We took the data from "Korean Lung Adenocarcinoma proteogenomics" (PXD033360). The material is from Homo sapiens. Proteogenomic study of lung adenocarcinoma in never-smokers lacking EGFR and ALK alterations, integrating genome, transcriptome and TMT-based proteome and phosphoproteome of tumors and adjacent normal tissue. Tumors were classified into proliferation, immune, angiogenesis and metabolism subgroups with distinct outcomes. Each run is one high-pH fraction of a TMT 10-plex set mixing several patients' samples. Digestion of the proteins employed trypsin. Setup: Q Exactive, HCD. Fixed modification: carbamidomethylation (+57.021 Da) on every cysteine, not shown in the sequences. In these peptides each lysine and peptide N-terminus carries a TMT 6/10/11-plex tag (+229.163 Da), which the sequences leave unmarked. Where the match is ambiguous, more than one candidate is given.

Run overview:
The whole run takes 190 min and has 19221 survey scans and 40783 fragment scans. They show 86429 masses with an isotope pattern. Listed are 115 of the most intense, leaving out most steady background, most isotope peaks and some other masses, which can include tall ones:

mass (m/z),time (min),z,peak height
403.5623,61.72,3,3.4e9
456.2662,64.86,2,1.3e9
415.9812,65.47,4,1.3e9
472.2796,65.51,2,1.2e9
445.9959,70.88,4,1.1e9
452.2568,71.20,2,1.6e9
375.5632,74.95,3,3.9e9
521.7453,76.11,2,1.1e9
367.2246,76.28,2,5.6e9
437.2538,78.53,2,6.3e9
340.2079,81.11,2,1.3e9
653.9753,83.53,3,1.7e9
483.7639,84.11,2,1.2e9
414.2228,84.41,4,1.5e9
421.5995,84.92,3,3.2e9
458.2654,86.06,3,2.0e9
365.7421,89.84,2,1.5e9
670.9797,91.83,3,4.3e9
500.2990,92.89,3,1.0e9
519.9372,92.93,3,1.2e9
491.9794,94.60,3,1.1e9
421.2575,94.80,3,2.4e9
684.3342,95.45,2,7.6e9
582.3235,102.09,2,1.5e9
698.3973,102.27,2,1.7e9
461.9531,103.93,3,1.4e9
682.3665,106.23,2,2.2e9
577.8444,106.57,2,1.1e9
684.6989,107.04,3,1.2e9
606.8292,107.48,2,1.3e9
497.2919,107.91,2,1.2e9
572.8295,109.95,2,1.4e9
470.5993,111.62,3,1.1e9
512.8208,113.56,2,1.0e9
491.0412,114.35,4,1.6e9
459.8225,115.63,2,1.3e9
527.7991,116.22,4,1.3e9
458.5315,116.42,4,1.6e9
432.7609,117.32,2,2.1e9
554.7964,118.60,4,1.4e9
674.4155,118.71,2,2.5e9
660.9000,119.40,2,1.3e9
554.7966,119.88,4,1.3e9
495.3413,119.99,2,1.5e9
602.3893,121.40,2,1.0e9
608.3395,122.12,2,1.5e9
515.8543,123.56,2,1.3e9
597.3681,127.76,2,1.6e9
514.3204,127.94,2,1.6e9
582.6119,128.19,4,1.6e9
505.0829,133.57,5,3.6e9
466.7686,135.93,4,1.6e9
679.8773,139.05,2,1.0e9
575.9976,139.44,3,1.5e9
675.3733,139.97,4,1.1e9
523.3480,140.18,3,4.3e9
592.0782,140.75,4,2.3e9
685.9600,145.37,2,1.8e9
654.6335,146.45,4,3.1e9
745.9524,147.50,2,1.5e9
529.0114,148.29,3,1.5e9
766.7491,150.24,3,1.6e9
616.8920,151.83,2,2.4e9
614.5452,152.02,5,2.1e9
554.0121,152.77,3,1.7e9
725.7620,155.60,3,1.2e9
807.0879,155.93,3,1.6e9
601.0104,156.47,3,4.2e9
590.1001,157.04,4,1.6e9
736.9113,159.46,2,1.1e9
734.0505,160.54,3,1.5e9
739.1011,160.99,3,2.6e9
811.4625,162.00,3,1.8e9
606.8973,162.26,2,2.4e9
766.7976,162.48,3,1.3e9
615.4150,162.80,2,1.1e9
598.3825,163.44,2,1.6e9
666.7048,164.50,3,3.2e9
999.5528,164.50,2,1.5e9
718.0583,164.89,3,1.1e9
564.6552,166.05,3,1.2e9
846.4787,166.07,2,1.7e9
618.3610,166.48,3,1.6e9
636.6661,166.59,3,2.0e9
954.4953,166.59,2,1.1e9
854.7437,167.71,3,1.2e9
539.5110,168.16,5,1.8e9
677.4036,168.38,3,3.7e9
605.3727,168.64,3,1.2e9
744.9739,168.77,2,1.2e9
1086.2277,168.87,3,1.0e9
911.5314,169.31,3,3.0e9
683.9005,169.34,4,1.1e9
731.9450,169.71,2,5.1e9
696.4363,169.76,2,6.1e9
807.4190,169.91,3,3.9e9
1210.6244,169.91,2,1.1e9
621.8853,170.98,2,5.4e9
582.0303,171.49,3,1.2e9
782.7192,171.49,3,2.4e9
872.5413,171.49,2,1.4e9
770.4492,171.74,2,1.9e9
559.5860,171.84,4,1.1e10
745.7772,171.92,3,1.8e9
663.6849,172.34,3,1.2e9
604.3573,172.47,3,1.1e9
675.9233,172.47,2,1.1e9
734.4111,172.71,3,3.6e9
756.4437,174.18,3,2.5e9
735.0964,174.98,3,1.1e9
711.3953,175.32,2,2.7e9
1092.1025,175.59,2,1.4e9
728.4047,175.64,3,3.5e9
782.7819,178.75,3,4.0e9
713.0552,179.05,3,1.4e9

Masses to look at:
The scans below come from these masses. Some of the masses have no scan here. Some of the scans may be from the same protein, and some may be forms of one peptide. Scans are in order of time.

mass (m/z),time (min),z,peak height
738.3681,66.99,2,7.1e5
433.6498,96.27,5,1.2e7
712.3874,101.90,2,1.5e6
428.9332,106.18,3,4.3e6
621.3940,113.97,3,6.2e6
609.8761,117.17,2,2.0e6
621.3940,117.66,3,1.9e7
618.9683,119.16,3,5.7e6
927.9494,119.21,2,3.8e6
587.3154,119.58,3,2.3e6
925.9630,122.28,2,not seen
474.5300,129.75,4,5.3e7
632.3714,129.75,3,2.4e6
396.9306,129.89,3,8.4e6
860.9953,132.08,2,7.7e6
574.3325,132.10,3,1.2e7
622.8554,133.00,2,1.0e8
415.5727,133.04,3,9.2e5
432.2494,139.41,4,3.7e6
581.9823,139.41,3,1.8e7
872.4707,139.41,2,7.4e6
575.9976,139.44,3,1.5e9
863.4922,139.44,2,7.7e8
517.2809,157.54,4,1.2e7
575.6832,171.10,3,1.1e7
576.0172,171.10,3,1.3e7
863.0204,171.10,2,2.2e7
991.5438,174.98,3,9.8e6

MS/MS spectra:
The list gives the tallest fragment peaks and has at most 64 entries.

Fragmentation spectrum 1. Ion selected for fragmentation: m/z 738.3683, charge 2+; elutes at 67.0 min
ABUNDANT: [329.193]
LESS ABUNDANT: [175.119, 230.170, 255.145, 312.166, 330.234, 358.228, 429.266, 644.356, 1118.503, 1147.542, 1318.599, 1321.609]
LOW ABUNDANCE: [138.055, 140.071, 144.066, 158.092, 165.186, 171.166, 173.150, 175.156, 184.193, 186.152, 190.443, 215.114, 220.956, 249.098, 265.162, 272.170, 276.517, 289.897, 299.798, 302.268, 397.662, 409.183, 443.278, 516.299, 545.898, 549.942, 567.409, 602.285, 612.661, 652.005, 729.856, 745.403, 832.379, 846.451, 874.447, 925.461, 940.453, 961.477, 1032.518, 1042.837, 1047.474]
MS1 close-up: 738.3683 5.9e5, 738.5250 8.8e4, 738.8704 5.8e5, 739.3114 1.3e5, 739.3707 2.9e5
Identified fragments:
158.092 → y1-NH3
175.119 → y1
230.170 → whole tag
255.145 → y2-NH3
272.170 → y2
312.166 → y3-NH3
329.193 → y3
330.234 → a1
358.228 → b1
429.266 → b2
516.299 → b3
602.285 → y6
644.356 → b4
729.856 → precursor-NH3 2+
745.403 → b5
832.379 → y8
846.451 → a6
874.447 → b6
961.477 → b7
1032.518 → b8
1047.474 → y10
1118.503 → y11
1147.542 → b9
Proposed peptide: QASQTESADGPR (99%)

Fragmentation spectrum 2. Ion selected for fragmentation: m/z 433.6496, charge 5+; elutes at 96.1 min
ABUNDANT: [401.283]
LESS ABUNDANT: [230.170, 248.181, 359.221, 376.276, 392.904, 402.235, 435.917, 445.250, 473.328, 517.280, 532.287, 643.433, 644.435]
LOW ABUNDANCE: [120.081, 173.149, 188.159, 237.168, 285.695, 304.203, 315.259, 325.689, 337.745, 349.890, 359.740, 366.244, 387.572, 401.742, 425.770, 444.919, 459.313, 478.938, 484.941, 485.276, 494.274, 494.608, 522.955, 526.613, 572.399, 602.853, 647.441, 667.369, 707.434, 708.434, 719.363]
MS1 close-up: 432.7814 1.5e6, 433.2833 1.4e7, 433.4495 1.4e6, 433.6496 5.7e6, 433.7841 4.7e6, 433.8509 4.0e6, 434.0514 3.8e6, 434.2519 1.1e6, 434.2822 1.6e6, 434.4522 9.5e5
Identified fragments: none made
Proposed peptide: no confident match

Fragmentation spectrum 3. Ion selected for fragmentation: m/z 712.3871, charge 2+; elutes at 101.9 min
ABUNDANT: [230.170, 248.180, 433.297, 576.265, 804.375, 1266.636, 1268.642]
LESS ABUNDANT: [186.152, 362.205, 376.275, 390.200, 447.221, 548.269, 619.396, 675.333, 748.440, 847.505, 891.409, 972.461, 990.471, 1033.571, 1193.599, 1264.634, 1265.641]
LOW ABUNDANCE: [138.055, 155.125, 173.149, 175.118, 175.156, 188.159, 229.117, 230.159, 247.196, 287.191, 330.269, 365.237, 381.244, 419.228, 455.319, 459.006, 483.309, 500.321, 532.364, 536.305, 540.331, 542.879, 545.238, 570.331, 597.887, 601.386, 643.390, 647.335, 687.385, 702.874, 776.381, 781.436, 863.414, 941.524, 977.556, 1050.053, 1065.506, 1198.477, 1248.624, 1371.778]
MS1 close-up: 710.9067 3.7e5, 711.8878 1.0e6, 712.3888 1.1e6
Identified fragments:
229.117 → internal EV
230.170 → whole tag
362.205 → a1
376.275 → y1
390.200 → b1
419.228 → a2
433.297 → y2
447.221 → b2
532.364 → y3
548.269 → a3
576.265 → b3
601.386 → y4-H2O
619.396 → y4
647.335 → a4
675.333 → b4
702.874 → precursor-H2O 2+
748.440 → y5
776.381 → a5
804.375 → b5
847.505 → y6
863.414 → a6
891.409 → b6
972.461 → b7-H2O
990.471 → b7
1033.571 → y8
Proposed peptide: CGEVESVGK with an M+1 precursor (99%)

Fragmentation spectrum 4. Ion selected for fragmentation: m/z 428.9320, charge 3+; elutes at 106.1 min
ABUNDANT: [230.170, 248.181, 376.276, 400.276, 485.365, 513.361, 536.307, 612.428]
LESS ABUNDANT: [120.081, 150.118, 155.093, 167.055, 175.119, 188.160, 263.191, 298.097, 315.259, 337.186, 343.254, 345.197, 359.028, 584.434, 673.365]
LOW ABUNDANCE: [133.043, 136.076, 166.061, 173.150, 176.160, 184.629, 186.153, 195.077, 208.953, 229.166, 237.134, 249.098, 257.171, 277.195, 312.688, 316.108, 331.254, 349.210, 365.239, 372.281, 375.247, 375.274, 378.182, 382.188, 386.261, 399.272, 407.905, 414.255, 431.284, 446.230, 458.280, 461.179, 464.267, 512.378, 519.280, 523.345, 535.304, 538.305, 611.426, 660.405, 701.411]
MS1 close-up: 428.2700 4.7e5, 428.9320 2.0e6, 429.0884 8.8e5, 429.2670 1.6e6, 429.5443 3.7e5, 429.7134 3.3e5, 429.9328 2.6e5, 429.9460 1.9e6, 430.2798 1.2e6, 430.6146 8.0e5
Identified fragments:
133.043 → imm(C(cam))
230.170 → whole tag
237.134 → internal VH
298.097 → internal HC
315.259 → a1
337.186 → y3 2+
343.254 → b1
372.281 → a2
375.247 → b5 2+
376.276 → y1
400.276 → b2
485.365 → a3
513.361 → b3
519.280 → y2-NH3
536.307 → y2
584.434 → a4
612.428 → b4
673.365 → y3
Proposed peptide: IGLVHCK (99%)

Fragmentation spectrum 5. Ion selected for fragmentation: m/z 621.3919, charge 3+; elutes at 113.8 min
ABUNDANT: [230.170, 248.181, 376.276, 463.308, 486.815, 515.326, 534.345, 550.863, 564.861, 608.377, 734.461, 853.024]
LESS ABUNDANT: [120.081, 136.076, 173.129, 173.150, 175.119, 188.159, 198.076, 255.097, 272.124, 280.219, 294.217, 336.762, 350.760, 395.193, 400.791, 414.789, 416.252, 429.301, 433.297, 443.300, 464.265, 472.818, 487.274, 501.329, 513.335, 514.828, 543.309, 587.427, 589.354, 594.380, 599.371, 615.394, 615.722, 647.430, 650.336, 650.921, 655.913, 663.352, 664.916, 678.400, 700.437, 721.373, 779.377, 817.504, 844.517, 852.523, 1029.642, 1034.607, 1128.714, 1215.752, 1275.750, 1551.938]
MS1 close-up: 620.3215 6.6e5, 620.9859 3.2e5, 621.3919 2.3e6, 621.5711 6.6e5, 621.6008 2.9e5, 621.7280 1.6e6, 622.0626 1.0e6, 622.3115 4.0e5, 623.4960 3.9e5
Identified fragments:
230.170 → whole tag
294.217 → b1 2+
350.760 → b2 2+
376.276 → y1
414.789 → b3 2+
443.300 → b4 2+
463.308 → y2
486.815 → b5 2+
515.326 → b6 2+
534.345 → y3
564.861 → b7 2+
587.427 → b1
599.371 → b8-H2O 2+
608.377 → b8 2+
615.394 → precursor-H2O 3+
615.722 → precursor-NH3 3+
647.430 → y4
655.913 → b9-H2O 2+
664.916 → b9 2+
700.437 → b10 2+
734.461 → y5
1029.642 → b6
1034.607 → y9
1128.714 → b7
1215.752 → b8
1275.750 → y11
Proposed peptide: KLQGSGVSLASK (99%)

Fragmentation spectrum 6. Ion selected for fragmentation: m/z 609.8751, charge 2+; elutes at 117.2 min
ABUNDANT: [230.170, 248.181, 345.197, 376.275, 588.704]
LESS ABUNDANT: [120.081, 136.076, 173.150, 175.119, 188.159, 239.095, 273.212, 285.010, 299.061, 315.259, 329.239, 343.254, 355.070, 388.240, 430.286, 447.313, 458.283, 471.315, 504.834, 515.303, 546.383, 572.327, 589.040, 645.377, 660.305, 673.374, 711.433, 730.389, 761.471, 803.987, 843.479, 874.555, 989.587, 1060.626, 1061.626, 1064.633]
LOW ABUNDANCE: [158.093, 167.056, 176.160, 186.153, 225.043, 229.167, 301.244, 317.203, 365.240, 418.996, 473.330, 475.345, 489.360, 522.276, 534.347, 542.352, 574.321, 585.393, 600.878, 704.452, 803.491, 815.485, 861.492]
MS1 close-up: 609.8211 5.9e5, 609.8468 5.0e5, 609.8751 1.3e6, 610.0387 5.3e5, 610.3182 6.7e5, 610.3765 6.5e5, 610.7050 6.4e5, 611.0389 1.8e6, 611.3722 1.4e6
Identified fragments:
230.170 → whole tag
317.203 → a1
345.197 → b1
376.275 → y1
430.286 → a2
458.283 → b2
489.360 → y2
515.303 → b3
546.383 → y3
572.327 → b4
600.878 → precursor-H2O 2+
645.377 → a5
673.374 → b5
704.452 → y5
730.389 → b6
761.471 → y6
815.485 → a7
843.479 → b7
874.555 → y7
Proposed peptide: DLGGTGIK (99%)

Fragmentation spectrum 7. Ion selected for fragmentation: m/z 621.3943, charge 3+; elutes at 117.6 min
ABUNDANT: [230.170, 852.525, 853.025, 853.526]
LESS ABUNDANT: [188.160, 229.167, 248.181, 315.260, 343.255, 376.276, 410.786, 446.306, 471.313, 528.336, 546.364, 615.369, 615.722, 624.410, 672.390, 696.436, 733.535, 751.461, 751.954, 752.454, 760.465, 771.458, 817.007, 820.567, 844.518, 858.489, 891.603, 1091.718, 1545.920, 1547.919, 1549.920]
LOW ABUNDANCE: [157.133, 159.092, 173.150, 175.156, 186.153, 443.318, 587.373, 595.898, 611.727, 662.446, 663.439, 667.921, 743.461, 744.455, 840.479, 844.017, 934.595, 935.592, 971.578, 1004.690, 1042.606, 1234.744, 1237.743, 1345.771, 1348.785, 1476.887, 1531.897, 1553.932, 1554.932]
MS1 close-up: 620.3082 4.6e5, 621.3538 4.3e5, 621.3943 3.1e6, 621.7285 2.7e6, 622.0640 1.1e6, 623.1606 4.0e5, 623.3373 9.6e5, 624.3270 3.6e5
Identified fragments:
230.170 → whole tag
315.260 → a1
343.255 → b1
376.276 → y1
410.786 → y3 2+
443.318 → a2
446.306 → y4 2+
471.313 → b2
528.336 → b3
546.364 → y6 2+
587.373 → a4
595.898 → y7 2+
615.369 → b4
615.722 → precursor-NH3 3+
624.410 → y8 2+
667.921 → y9 2+
672.390 → b5
696.436 → y10 2+
733.535 → y2
743.461 → a6
751.461 → y11-H2O 2+
751.954 → y11-NH3 2+
752.454 → y11-NH3 2+ iso1
760.465 → y11 2+
771.458 → b6
820.567 → y3
840.479 → b7-H2O
858.489 → b7
891.603 → y4
971.578 → b8
1004.690 → y5
1042.606 → b9
1091.718 → y6
Proposed peptide: LQGSGVSLASKK (99%)

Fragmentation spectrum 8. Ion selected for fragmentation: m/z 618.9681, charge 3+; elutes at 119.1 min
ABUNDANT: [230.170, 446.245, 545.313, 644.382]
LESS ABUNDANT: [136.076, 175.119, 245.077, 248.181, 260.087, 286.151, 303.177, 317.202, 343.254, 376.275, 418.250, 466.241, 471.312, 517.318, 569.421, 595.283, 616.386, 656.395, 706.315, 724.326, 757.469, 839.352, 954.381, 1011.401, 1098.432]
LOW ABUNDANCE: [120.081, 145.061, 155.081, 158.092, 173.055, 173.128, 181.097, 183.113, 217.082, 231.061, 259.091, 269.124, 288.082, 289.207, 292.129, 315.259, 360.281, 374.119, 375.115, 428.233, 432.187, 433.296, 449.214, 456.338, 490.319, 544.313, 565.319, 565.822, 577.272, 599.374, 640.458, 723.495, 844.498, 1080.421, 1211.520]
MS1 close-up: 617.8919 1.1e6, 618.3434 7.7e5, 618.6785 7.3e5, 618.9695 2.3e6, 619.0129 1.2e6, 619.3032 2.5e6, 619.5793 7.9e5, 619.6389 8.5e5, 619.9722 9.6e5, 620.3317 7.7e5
Identified fragments:
136.076 → imm(Y)
145.061 → internal SG
158.092 → y1-NH3
173.055 → internal GD
175.119 → y1
217.082 → internal DE-CO
230.170 → whole tag
231.061 → internal DD
245.077 → internal DE
259.091 → internal EE
260.087 → internal SGD
286.151 → y2-NH3
288.082 → internal GDD
289.207 → a1
292.129 → internal YQ
303.177 → y2
317.202 → b1
374.119 → internal DEE
375.115 → internal SGDD
418.250 → a2
428.233 → b2-H2O
446.245 → b2
449.214 → y3-NH3
466.241 → y3
517.318 → a3
545.313 → b3
577.272 → y4-H2O
595.283 → y4
616.386 → a4
644.382 → b4
706.315 → y5-H2O
724.326 → y5
757.469 → b5
839.352 → y6
844.498 → b6
954.381 → y7
1011.401 → y8
1080.421 → y9-H2O
1098.432 → y9
1211.520 → y10
Proposed peptide: SEVVLSGDDEEYQR (99%)

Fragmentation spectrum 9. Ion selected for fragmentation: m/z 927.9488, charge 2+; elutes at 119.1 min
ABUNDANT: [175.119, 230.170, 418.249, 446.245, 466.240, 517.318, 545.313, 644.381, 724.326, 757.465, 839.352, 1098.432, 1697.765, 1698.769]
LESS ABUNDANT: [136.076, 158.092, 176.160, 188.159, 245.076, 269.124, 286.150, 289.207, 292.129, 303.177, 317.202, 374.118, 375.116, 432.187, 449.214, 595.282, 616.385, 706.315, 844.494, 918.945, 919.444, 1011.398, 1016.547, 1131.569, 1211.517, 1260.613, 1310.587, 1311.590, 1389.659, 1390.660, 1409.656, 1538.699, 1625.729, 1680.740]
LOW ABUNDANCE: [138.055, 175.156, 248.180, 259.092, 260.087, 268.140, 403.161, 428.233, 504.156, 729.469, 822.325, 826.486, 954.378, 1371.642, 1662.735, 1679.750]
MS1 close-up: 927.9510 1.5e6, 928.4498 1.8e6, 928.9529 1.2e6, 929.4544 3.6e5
Same neutral mass as scan 8, in a different charge state and at about the same time. The peaks in common include scan 8's y3, y4, y5, y6, y7, y8, y9 and y10.
Identified fragments:
136.076 → imm(Y)
158.092 → y1-NH3
175.119 → y1
230.170 → whole tag
245.076 → internal DE
259.092 → internal EE
260.087 → internal SGD
286.150 → y2-NH3
289.207 → a1
292.129 → internal YQ
303.177 → y2
317.202 → b1
374.118 → internal DEE
375.116 → internal SGDD
418.249 → a2
428.233 → b2-H2O
446.245 → b2
449.214 → y3-NH3
466.240 → y3
517.318 → a3
545.313 → b3
595.282 → y4
616.385 → a4
644.381 → b4
706.315 → y5-H2O
724.326 → y5
729.469 → a5
757.465 → b5
822.325 → y6-NH3
826.486 → b6-H2O
839.352 → y6
844.494 → b6
918.945 → precursor-H2O 2+
919.444 → precursor-H2O 2+ iso1
954.378 → y7
1011.398 → y8
1016.547 → b8
1098.432 → y9
1131.569 → b9
1211.517 → y10
1260.613 → b10
1310.587 → y11
1311.590 → y11 iso1
1371.642 → b11-H2O
1389.659 → b11
1390.660 → b11 iso1
1409.656 → y12
1538.699 → y13
Proposed peptide: SEVVLSGDDEEYQR (99%)

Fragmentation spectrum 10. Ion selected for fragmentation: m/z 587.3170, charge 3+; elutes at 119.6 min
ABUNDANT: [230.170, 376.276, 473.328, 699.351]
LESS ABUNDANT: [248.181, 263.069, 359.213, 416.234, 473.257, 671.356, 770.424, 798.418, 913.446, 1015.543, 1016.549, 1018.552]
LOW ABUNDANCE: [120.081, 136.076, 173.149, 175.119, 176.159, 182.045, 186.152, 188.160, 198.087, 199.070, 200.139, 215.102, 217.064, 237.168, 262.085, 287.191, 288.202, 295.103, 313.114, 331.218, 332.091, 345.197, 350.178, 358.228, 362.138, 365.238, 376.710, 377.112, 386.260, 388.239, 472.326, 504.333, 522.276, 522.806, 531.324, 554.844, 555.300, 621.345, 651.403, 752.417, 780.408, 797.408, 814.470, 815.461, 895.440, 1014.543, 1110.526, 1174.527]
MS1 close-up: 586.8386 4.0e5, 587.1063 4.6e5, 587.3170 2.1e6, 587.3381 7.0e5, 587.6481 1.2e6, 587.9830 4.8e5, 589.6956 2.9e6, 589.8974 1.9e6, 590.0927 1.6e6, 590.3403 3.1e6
Identified fragments:
215.102 → internal VD
230.170 → whole tag
237.168 → y2 2+
262.085 → internal M(ox)N
263.069 → internal DM(ox)
287.191 → b1
362.138 → internal VDM(ox)
376.276 → y1
377.112 → internal DM(ox)N
388.239 → a2
416.234 → b2
473.257 → b3
473.328 → y2
671.356 → a5
699.351 → b5
770.424 → a6
780.408 → b6-H2O
798.418 → b6
895.440 → b7-H2O
913.446 → b7
1110.526 → b9-CH4SO
1174.527 → b9
Proposed peptide: GEGPEVDM(ox)NLPK (99%)

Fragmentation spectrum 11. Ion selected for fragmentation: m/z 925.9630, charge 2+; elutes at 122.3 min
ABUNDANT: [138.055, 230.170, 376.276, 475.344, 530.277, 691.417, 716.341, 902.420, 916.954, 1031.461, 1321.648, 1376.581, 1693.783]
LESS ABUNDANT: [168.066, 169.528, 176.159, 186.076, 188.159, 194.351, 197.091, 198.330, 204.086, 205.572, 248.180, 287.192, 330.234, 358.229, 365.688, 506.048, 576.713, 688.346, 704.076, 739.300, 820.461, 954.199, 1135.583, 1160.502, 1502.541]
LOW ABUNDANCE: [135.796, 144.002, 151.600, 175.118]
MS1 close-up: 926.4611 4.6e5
Identified fragments:
230.170 → whole tag
287.192 → b1
330.234 → a2
358.229 → b2
376.276 → y1
475.344 → y2
530.277 → b4
688.346 → a6
691.417 → y4
716.341 → b6
820.461 → y5
902.420 → b7
916.954 → precursor-H2O 2+
1031.461 → b8
1135.583 → y7
1160.502 → b9
1321.648 → y9
1376.581 → b11
Proposed peptide: GAGDGEWEESEVK (99%)

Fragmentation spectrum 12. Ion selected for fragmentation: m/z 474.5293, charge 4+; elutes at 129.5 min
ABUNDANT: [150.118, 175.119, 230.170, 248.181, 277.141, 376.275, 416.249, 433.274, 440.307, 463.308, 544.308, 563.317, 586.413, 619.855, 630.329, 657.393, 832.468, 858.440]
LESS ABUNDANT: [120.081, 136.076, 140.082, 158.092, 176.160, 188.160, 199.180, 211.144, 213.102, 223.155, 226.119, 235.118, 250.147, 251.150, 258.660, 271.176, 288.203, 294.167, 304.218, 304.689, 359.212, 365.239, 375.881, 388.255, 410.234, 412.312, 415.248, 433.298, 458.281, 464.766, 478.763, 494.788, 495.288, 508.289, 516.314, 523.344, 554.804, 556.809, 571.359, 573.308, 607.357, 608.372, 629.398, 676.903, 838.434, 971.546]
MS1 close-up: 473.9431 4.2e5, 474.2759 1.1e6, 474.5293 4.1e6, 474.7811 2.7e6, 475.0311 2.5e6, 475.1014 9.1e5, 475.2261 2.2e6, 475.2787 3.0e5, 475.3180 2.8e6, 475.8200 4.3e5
Identified fragments:
136.076 → imm(Y)
158.092 → y1-NH3
175.119 → y1
230.170 → whole tag
271.176 → y2-NH3
288.203 → y2
375.881 → y9 3+
388.255 → a1
416.249 → b1
494.788 → y8 2+
508.289 → y4
516.314 → a2
544.308 → b2
554.804 → y9-NH3 2+
563.317 → y9 2+
607.357 → y5
619.855 → y10 2+
629.398 → a3
657.393 → b3
832.468 → y7
971.546 → y8-NH3
Proposed peptide: WQLLHRPQVGYIR (99%)

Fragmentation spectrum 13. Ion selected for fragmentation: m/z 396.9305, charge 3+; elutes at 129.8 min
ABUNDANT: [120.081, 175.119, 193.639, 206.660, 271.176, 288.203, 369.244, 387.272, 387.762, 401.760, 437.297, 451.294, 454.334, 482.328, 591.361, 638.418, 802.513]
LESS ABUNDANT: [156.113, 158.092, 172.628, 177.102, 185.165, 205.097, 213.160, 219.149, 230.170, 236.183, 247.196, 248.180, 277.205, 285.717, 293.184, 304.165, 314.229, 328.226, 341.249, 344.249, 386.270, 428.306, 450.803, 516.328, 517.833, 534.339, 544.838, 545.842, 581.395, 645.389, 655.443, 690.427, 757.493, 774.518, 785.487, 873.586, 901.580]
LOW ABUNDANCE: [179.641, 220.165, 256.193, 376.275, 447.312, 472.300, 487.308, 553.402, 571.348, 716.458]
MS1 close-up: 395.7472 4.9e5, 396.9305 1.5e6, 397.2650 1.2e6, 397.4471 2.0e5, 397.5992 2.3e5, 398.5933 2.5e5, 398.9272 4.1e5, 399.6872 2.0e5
Identified fragments:
120.081 → imm(F)
158.092 → y1-NH3
175.119 → y1
177.102 → internal GF-CO
185.165 → internal LV-CO
193.639 → b1 2+
205.097 → internal GF
213.160 → internal LV
230.170 → whole tag
271.176 → y2-NH3
288.203 → y2
304.165 → internal VGF
328.226 → b4 2+
386.270 → b1
387.272 → y3
401.760 → b5 2+
451.294 → b6 2+
482.328 → b2-NH3
516.328 → y4-H2O
534.339 → y4
581.395 → b3-NH3
591.361 → y5
638.418 → b4-NH3
655.443 → b4
690.427 → y6
774.518 → a5
785.487 → b5-NH3
802.513 → b5
873.586 → a6
901.580 → b6
Proposed peptide: RLVGFVIR (50%); or RLVGFVLR (50%)
These differ only by I and L, which have the same mass.

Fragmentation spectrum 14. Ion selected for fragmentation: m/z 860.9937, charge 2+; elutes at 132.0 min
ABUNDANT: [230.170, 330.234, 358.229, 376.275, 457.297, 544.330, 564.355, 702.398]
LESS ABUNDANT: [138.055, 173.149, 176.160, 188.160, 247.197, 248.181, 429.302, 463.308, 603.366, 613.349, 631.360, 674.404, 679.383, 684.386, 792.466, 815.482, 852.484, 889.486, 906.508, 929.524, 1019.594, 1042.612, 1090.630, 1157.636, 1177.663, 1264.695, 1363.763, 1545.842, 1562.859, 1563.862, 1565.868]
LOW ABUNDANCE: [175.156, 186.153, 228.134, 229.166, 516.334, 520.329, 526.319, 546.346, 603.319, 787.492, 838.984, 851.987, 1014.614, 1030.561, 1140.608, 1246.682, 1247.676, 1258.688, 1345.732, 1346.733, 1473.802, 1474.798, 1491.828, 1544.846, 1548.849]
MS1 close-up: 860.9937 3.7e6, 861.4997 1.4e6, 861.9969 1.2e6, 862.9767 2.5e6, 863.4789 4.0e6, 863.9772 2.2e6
Identified fragments:
228.134 → internal LN
230.170 → whole tag
330.234 → a1
358.229 → b1
376.275 → y1
429.302 → a2
457.297 → b2
463.308 → y2
516.334 → a3
526.319 → b3-H2O
544.330 → b3
546.346 → y3-H2O
564.355 → y3
603.366 → a4
613.349 → b4-H2O
631.360 → b4
674.404 → a5
679.383 → y4
684.386 → b5-H2O
702.398 → b5
787.492 → a6
792.466 → y5
815.482 → b6
851.987 → precursor-H2O 2+
852.484 → precursor-NH3 2+
889.486 → y6-NH3
906.508 → y6
929.524 → b7
1014.614 → a8
1019.594 → y7
1042.612 → b8
1090.630 → y8
1140.608 → b9-NH3
1157.636 → b9
1177.663 → y9
1246.682 → y10-H2O
1247.676 → y10-NH3
1258.688 → b10
1264.695 → y10
1346.733 → y11-NH3
1363.763 → y11
Proposed peptide: QVSSALNLDTSK (99%)

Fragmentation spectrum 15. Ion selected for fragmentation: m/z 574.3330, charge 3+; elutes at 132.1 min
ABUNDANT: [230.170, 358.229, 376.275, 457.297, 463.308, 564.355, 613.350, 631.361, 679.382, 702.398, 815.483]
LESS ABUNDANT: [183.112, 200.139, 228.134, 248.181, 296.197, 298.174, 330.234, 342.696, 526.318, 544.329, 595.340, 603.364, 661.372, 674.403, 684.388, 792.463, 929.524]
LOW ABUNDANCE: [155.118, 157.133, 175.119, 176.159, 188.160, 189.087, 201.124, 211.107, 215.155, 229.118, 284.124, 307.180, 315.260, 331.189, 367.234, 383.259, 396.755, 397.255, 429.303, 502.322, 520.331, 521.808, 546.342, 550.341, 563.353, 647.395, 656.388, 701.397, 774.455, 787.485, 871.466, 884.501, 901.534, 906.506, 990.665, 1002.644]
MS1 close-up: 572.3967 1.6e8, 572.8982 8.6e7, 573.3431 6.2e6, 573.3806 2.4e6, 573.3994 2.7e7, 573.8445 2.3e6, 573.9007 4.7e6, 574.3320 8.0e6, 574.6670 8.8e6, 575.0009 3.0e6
Same neutral mass as scan 14, at another charge and at about the same time. The peaks in common include that scan's b6, b7, y1, y2, y3, y4, y5 and y6.
Identified fragments:
189.087 → internal TS
200.139 → internal LN-CO
201.124 → internal LD-CO
228.134 → internal LN
229.118 → internal LD
230.170 → whole tag
330.234 → a1
331.189 → y4-H2O 2+
358.229 → b1
376.275 → y1
429.303 → a2
457.297 → b2
463.308 → y2
526.318 → b3-H2O
544.329 → b3
546.342 → y3-H2O
564.355 → y3
603.364 → a4
613.350 → b4-H2O
631.361 → b4
661.372 → y4-H2O
674.403 → a5
679.382 → y4
684.388 → b5-H2O
702.398 → b5
774.455 → y5-H2O
787.485 → a6
792.463 → y5
815.483 → b6
901.534 → a7
906.506 → y6
929.524 → b7
Proposed peptide: QVSSALNLDTSK (99%)

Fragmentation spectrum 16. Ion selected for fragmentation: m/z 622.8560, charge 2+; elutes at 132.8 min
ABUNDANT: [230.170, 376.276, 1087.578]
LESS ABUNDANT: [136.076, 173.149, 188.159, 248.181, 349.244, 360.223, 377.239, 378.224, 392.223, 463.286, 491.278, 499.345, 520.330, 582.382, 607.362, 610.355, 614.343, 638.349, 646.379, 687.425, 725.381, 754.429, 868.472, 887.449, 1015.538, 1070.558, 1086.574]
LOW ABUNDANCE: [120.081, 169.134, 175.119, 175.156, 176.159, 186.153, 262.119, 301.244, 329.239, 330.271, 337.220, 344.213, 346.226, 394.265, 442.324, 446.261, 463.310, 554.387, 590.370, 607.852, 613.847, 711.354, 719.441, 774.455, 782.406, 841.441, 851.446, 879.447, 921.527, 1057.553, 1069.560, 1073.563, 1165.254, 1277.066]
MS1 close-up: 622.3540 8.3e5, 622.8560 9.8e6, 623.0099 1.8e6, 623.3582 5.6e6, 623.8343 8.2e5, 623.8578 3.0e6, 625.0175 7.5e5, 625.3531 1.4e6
Identified fragments:
120.081 → imm(F)
230.170 → whole tag
349.244 → a1
376.276 → y1
377.239 → b1
463.286 → a2
463.310 → y2
491.278 → b2
520.330 → y3
607.362 → y4
610.355 → a3
613.847 → precursor-H2O 2+
614.343 → precursor-NH3 2+
638.349 → b3
725.381 → b4
754.429 → y5
782.406 → b5
851.446 → y6-NH3
868.472 → y6
Proposed peptide: FNFSGSK (99%)

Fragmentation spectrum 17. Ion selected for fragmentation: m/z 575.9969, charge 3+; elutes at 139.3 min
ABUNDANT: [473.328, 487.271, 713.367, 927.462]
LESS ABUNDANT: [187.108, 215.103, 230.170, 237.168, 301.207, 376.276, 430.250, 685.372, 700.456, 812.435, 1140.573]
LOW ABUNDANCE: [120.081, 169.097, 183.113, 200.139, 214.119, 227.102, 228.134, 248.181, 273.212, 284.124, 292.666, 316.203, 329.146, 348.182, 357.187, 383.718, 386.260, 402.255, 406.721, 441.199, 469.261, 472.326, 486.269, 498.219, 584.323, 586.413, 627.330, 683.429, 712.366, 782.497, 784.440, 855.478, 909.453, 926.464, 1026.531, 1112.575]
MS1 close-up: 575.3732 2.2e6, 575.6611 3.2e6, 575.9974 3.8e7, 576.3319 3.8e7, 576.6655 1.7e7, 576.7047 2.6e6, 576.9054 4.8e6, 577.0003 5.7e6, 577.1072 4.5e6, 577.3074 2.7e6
Identified fragments:
187.108 → internal VD-CO
200.139 → internal NL-CO
214.119 → internal VN
215.103 → internal VD
227.102 → internal PE
228.134 → internal NL
230.170 → whole tag
237.168 → y2 2+
273.212 → a1
284.124 → internal EGP
301.207 → b1
329.146 → internal DVN
376.276 → y1
402.255 → a2
430.250 → b2
441.199 → internal PEVD
469.261 → b3-H2O
473.328 → y2
487.271 → b3
584.323 → b4
586.413 → y3
683.429 → y4-NH3
685.372 → a5
700.456 → y4
713.367 → b5
782.497 → y5-NH3
784.440 → a6
812.435 → b6
909.453 → b7-H2O
927.462 → b7
1026.531 → b8
1112.575 → a9
1140.573 → b9
Proposed peptide: AEGPEVDVNLPK (99%)

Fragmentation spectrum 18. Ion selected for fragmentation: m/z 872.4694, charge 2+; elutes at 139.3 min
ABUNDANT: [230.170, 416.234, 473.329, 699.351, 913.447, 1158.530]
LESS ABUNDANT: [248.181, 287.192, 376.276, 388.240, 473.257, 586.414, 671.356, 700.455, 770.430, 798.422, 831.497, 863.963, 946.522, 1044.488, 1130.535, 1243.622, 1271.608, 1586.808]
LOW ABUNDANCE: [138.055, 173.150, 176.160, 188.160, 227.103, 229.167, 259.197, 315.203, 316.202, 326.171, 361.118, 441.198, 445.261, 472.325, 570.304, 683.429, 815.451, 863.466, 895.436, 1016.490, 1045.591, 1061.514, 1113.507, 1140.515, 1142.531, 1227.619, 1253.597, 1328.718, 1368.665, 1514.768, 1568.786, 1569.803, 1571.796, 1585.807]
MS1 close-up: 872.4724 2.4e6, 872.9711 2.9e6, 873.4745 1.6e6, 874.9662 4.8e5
Against scan 10, this peptide measures about 16.00 Da lighter. Shared peaks include scan 10's b1, b2, b3, b5, b6, b7, y1 and y2. Shifted by that mass: that scan's b9 to 1158.530.
Identified fragments:
227.103 → internal PE
230.170 → whole tag
259.197 → a1
287.192 → b1
326.171 → internal PEV
361.118 → internal DMN
376.276 → y1
388.240 → a2
416.234 → b2
441.198 → internal PEVD
445.261 → a3
473.257 → b3
473.329 → y2
570.304 → b4
586.414 → y3
671.356 → a5
683.429 → y4-NH3
699.351 → b5
700.455 → y4
770.430 → a6
798.422 → b6
831.497 → y5
863.466 → precursor-H2O 2+
863.963 → precursor-NH3 2+
895.436 → b7-H2O
913.447 → b7
946.522 → y6
1016.490 → a8
1044.488 → b8
1045.591 → y7
1130.535 → a9
1140.515 → b9-H2O
1158.530 → b9
1243.622 → a10
1253.597 → b10-H2O
1271.608 → b10
1328.718 → y10
1368.665 → b11
Proposed peptide: GEGPEVDMNLPK (99%)

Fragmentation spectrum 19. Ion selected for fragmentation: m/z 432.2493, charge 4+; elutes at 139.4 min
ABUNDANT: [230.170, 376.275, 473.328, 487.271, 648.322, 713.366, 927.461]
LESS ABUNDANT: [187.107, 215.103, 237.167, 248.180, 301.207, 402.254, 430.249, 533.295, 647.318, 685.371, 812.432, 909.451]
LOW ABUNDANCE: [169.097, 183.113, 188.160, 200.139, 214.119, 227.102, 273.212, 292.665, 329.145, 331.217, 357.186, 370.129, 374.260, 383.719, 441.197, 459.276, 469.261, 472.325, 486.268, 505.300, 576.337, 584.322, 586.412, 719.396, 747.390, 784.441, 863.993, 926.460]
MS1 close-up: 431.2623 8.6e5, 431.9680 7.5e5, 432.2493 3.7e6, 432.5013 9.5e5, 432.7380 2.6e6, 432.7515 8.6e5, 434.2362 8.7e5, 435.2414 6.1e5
The same neutral mass as scan 17, in a different charge state and at about the same time. The peaks in common include scan 17's b4, b5, b6, b7, y1, y2, y2 2+ and y3.
Identified fragments:
187.107 → internal VD-CO
214.119 → internal VN
215.103 → internal VD
227.102 → internal PE
230.170 → whole tag
237.167 → y2 2+
273.212 → a1
301.207 → b1
329.145 → internal DVN
376.275 → y1
402.254 → a2
430.249 → b2
441.197 → internal PEVD
459.276 → a3
469.261 → b3-H2O
473.328 → y2
487.271 → b3
584.322 → b4
586.412 → y3
685.371 → a5
713.366 → b5
784.441 → a6
812.432 → b6
909.451 → b7-H2O
927.461 → b7
Proposed peptide: AEGPEVDVNLPK (99%)

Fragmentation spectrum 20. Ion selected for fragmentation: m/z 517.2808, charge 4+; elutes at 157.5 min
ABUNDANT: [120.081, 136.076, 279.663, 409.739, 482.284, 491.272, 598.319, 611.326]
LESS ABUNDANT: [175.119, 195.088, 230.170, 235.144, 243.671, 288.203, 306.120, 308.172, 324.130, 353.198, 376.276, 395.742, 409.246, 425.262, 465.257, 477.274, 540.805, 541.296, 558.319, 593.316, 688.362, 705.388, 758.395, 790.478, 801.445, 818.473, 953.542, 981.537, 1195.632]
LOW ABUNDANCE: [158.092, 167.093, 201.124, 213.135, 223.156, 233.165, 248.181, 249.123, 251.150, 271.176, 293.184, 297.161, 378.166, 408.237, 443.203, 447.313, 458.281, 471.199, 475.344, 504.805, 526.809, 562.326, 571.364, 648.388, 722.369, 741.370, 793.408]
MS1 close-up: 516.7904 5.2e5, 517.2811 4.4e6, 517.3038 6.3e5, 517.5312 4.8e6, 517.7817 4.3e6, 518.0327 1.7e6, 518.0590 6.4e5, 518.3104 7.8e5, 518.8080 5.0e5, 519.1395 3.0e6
Identified fragments:
120.081 → imm(F)
136.076 → imm(Y)
158.092 → y1-NH3
167.093 → internal GH-CO
175.119 → y1
195.088 → internal GH
213.135 → y3 2+
223.156 → internal HL-CO
230.170 → whole tag
251.150 → internal HL
271.176 → y2-NH3
279.663 → b3 2+
288.203 → y2
297.161 → y5-H2O 2+
306.120 → internal EGH-H2O
308.172 → internal GHL
324.130 → internal EGH
353.198 → b4 2+
378.166 → internal YVD
408.237 → y3-NH3
409.739 → b5 2+
425.262 → y3
465.257 → y4-NH3
471.199 → internal FEGH
482.284 → y4
491.272 → b6 2+
540.805 → b7 2+
541.296 → b3-NH3
558.319 → b3
593.316 → y5-H2O
598.319 → b8 2+
611.326 → y5
688.362 → b4-NH3
705.388 → b4
741.370 → y6-NH3
758.395 → y6
790.478 → a5
801.445 → b5-NH3
818.473 → b5
953.542 → a6
981.537 → b6
1195.632 → b8
Proposed peptide: RGDFIYVDIFEGHLR (99%)

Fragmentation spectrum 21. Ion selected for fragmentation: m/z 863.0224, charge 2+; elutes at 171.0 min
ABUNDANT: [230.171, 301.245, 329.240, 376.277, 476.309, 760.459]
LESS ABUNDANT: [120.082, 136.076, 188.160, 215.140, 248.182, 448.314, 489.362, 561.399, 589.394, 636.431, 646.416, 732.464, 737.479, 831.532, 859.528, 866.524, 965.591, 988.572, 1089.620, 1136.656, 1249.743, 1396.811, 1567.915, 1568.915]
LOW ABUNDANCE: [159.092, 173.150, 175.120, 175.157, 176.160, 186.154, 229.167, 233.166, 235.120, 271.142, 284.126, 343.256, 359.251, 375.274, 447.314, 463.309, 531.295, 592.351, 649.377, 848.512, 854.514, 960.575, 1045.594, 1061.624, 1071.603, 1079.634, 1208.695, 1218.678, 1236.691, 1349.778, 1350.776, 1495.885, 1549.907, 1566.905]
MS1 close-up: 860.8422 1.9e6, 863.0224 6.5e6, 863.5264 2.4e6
Identified fragments:
120.082 → imm(F)
230.171 → whole tag
271.142 → internal GNV
301.245 → a1
329.240 → b1
359.251 → y1-NH3
376.277 → y1
448.314 → a2
476.309 → b2
489.362 → y2
561.399 → a3
589.394 → b3
636.431 → y3
646.416 → b4
732.464 → a5
737.479 → y4
760.459 → b5
831.532 → a6
848.512 → y5-H2O
854.514 → precursor-NH3 2+
859.528 → b6
866.524 → y5
960.575 → a7
965.591 → y6
988.572 → b7
1061.624 → y7-H2O
1071.603 → b8-H2O
1079.634 → y7
1089.620 → b8
1136.656 → y8
1208.695 → a9
1218.678 → b9-H2O
1236.691 → b9
1249.743 → y9
1349.778 → b10
1350.776 → b10 iso1
1396.811 → y10
Proposed peptide: VFLGNVETFIK (99%)

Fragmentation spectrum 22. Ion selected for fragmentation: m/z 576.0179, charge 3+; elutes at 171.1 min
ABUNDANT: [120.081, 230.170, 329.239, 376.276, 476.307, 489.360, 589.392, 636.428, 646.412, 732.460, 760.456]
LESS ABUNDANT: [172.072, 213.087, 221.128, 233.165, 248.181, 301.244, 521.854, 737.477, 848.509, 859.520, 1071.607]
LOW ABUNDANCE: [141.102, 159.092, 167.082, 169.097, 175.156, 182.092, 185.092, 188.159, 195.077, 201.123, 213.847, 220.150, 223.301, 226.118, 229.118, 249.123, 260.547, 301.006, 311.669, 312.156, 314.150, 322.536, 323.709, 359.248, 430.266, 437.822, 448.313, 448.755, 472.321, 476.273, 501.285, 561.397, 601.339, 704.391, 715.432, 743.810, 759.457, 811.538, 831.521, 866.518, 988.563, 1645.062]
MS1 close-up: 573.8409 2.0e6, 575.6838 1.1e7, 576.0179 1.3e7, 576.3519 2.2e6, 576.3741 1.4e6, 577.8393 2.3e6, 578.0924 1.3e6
Identified fragments:
120.081 → imm(F)
172.072 → internal GN
201.123 → internal VE-CO
221.128 → internal TF-CO
229.118 → internal VE
230.170 → whole tag
249.123 → internal TF
301.244 → a1
329.239 → b1
359.248 → y1-NH3
376.276 → y1
448.313 → a2
476.307 → b2
489.360 → y2
561.397 → a3
589.392 → b3
636.428 → y3
646.412 → b4
732.460 → a5
737.477 → y4
760.456 → b5
848.509 → y5-H2O
859.520 → b6
866.518 → y5
988.563 → b7
1071.607 → b8-H2O
Proposed peptide: VFLGNVETFIK with an M+1 precursor (99%)

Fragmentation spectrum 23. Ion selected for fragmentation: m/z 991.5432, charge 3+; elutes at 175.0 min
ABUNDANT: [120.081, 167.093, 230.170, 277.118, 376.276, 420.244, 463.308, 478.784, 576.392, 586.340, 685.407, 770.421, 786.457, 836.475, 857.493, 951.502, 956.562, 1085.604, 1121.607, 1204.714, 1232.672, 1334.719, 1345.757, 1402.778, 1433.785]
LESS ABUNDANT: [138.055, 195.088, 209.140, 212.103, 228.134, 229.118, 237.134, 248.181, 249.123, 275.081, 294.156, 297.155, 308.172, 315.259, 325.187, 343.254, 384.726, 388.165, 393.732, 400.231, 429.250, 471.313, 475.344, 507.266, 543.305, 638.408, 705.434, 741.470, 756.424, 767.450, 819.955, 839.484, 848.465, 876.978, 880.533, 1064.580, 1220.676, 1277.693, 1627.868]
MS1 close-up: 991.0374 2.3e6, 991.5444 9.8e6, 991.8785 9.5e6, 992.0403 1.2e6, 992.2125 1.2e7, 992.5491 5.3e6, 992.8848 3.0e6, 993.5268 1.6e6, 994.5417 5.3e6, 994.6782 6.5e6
Identified fragments:
120.081 → imm(F)
167.093 → internal GH-CO
195.088 → internal GH
209.140 → internal HV-CO
229.118 → internal VE
230.170 → whole tag
237.134 → internal HV
249.123 → internal EF-CO
277.118 → internal EF
294.156 → internal GHV
308.172 → internal LGH
315.259 → a1
343.254 → b1
376.276 → y1
463.308 → y2
471.313 → b3
576.392 → y3
586.340 → b4
685.407 → b5
705.434 → y4
770.421 → b13 2+
786.457 → b6
819.955 → b14 2+
836.475 → y5
839.484 → b7-H2O
848.465 → b15 2+
857.493 → b7
876.978 → b16 2+
951.502 → y6
956.562 → b8
1064.580 → y7
1085.604 → b9
1121.607 → y8
1220.676 → y9
1232.672 → b10
1277.693 → y10
1334.719 → y11
1345.757 → b11
1402.778 → b12
1433.785 → y12
1627.868 → y14
Proposed peptide: LGADVTAVEFLGHVGGVGIDMEISK (99%)

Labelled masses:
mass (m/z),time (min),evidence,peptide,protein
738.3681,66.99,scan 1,QASQTESADGPR,SZT2
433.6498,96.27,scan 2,unlabelled,-
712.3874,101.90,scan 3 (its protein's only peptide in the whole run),CGEVESVGK with an M+1 precursor,IPO13 (rests on one peptide)
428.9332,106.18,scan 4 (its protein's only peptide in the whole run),IGLVHCK,MACC1 (rests on one peptide)
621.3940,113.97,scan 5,KLQGSGVSLASK,AHNAK
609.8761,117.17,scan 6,DLGGTGIK,SZT2
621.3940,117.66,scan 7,LQGSGVSLASKK,AHNAK
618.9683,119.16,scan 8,SEVVLSGDDEEYQR,AHNAK
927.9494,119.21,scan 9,SEVVLSGDDEEYQR,AHNAK
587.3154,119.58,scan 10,GEGPEVDM(ox)NLPK,AHNAK
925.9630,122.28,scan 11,GAGDGEWEESEVK,AHNAK
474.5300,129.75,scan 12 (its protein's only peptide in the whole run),WQLLHRPQVGYIR,THBS3 (rests on one peptide)
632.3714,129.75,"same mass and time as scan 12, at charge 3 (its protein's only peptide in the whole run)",WQLLHRPQVGYIR,THBS3 (rests on one peptide)
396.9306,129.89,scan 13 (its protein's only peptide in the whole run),RLVGFVIR (I or L uncertain),APPL2 (or a close relative) (rests on one peptide)
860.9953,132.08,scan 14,QVSSALNLDTSK,AHNAK
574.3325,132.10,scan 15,QVSSALNLDTSK,AHNAK
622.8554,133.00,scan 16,FNFSGSK,AHNAK
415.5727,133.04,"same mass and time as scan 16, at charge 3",FNFSGSK,AHNAK
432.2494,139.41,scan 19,AEGPEVDVNLPK,AHNAK
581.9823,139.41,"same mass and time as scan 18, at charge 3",GEGPEVDMNLPK,AHNAK
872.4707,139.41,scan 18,GEGPEVDMNLPK,AHNAK
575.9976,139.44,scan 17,AEGPEVDVNLPK,AHNAK
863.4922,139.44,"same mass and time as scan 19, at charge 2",AEGPEVDVNLPK,AHNAK
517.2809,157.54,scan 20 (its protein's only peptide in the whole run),RGDFIYVDIFEGHLR,CSPG4 (rests on one peptide)
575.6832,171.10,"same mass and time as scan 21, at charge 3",VFLGNVETFIK,ELP1
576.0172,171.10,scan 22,VFLGNVETFIK with an M+1 precursor,ELP1
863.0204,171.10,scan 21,VFLGNVETFIK,ELP1
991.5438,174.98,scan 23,LGADVTAVEFLGHVGGVGIDMEISK,DLD

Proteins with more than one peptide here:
- Scans 1 and 6: 2 peptides of KICSTOR complex protein SZT2 (SZT2, Q5T011). These scans cover residues 1177-1184 and 1223-1234 of its 3432 residues.
- Scans 5, 7, 8, 9, 10, 11, 14, 15, 16, 17, 18 and 19: 8 peptides of Neuroblast differentiation-associated protein AHNAK (AHNAK, Q09666). These scans cover residues 110-123, 764-775, 1525-1536, 3357-3363, 5601-5612, 5694-5706 and 5847-5859 of its 5890 residues.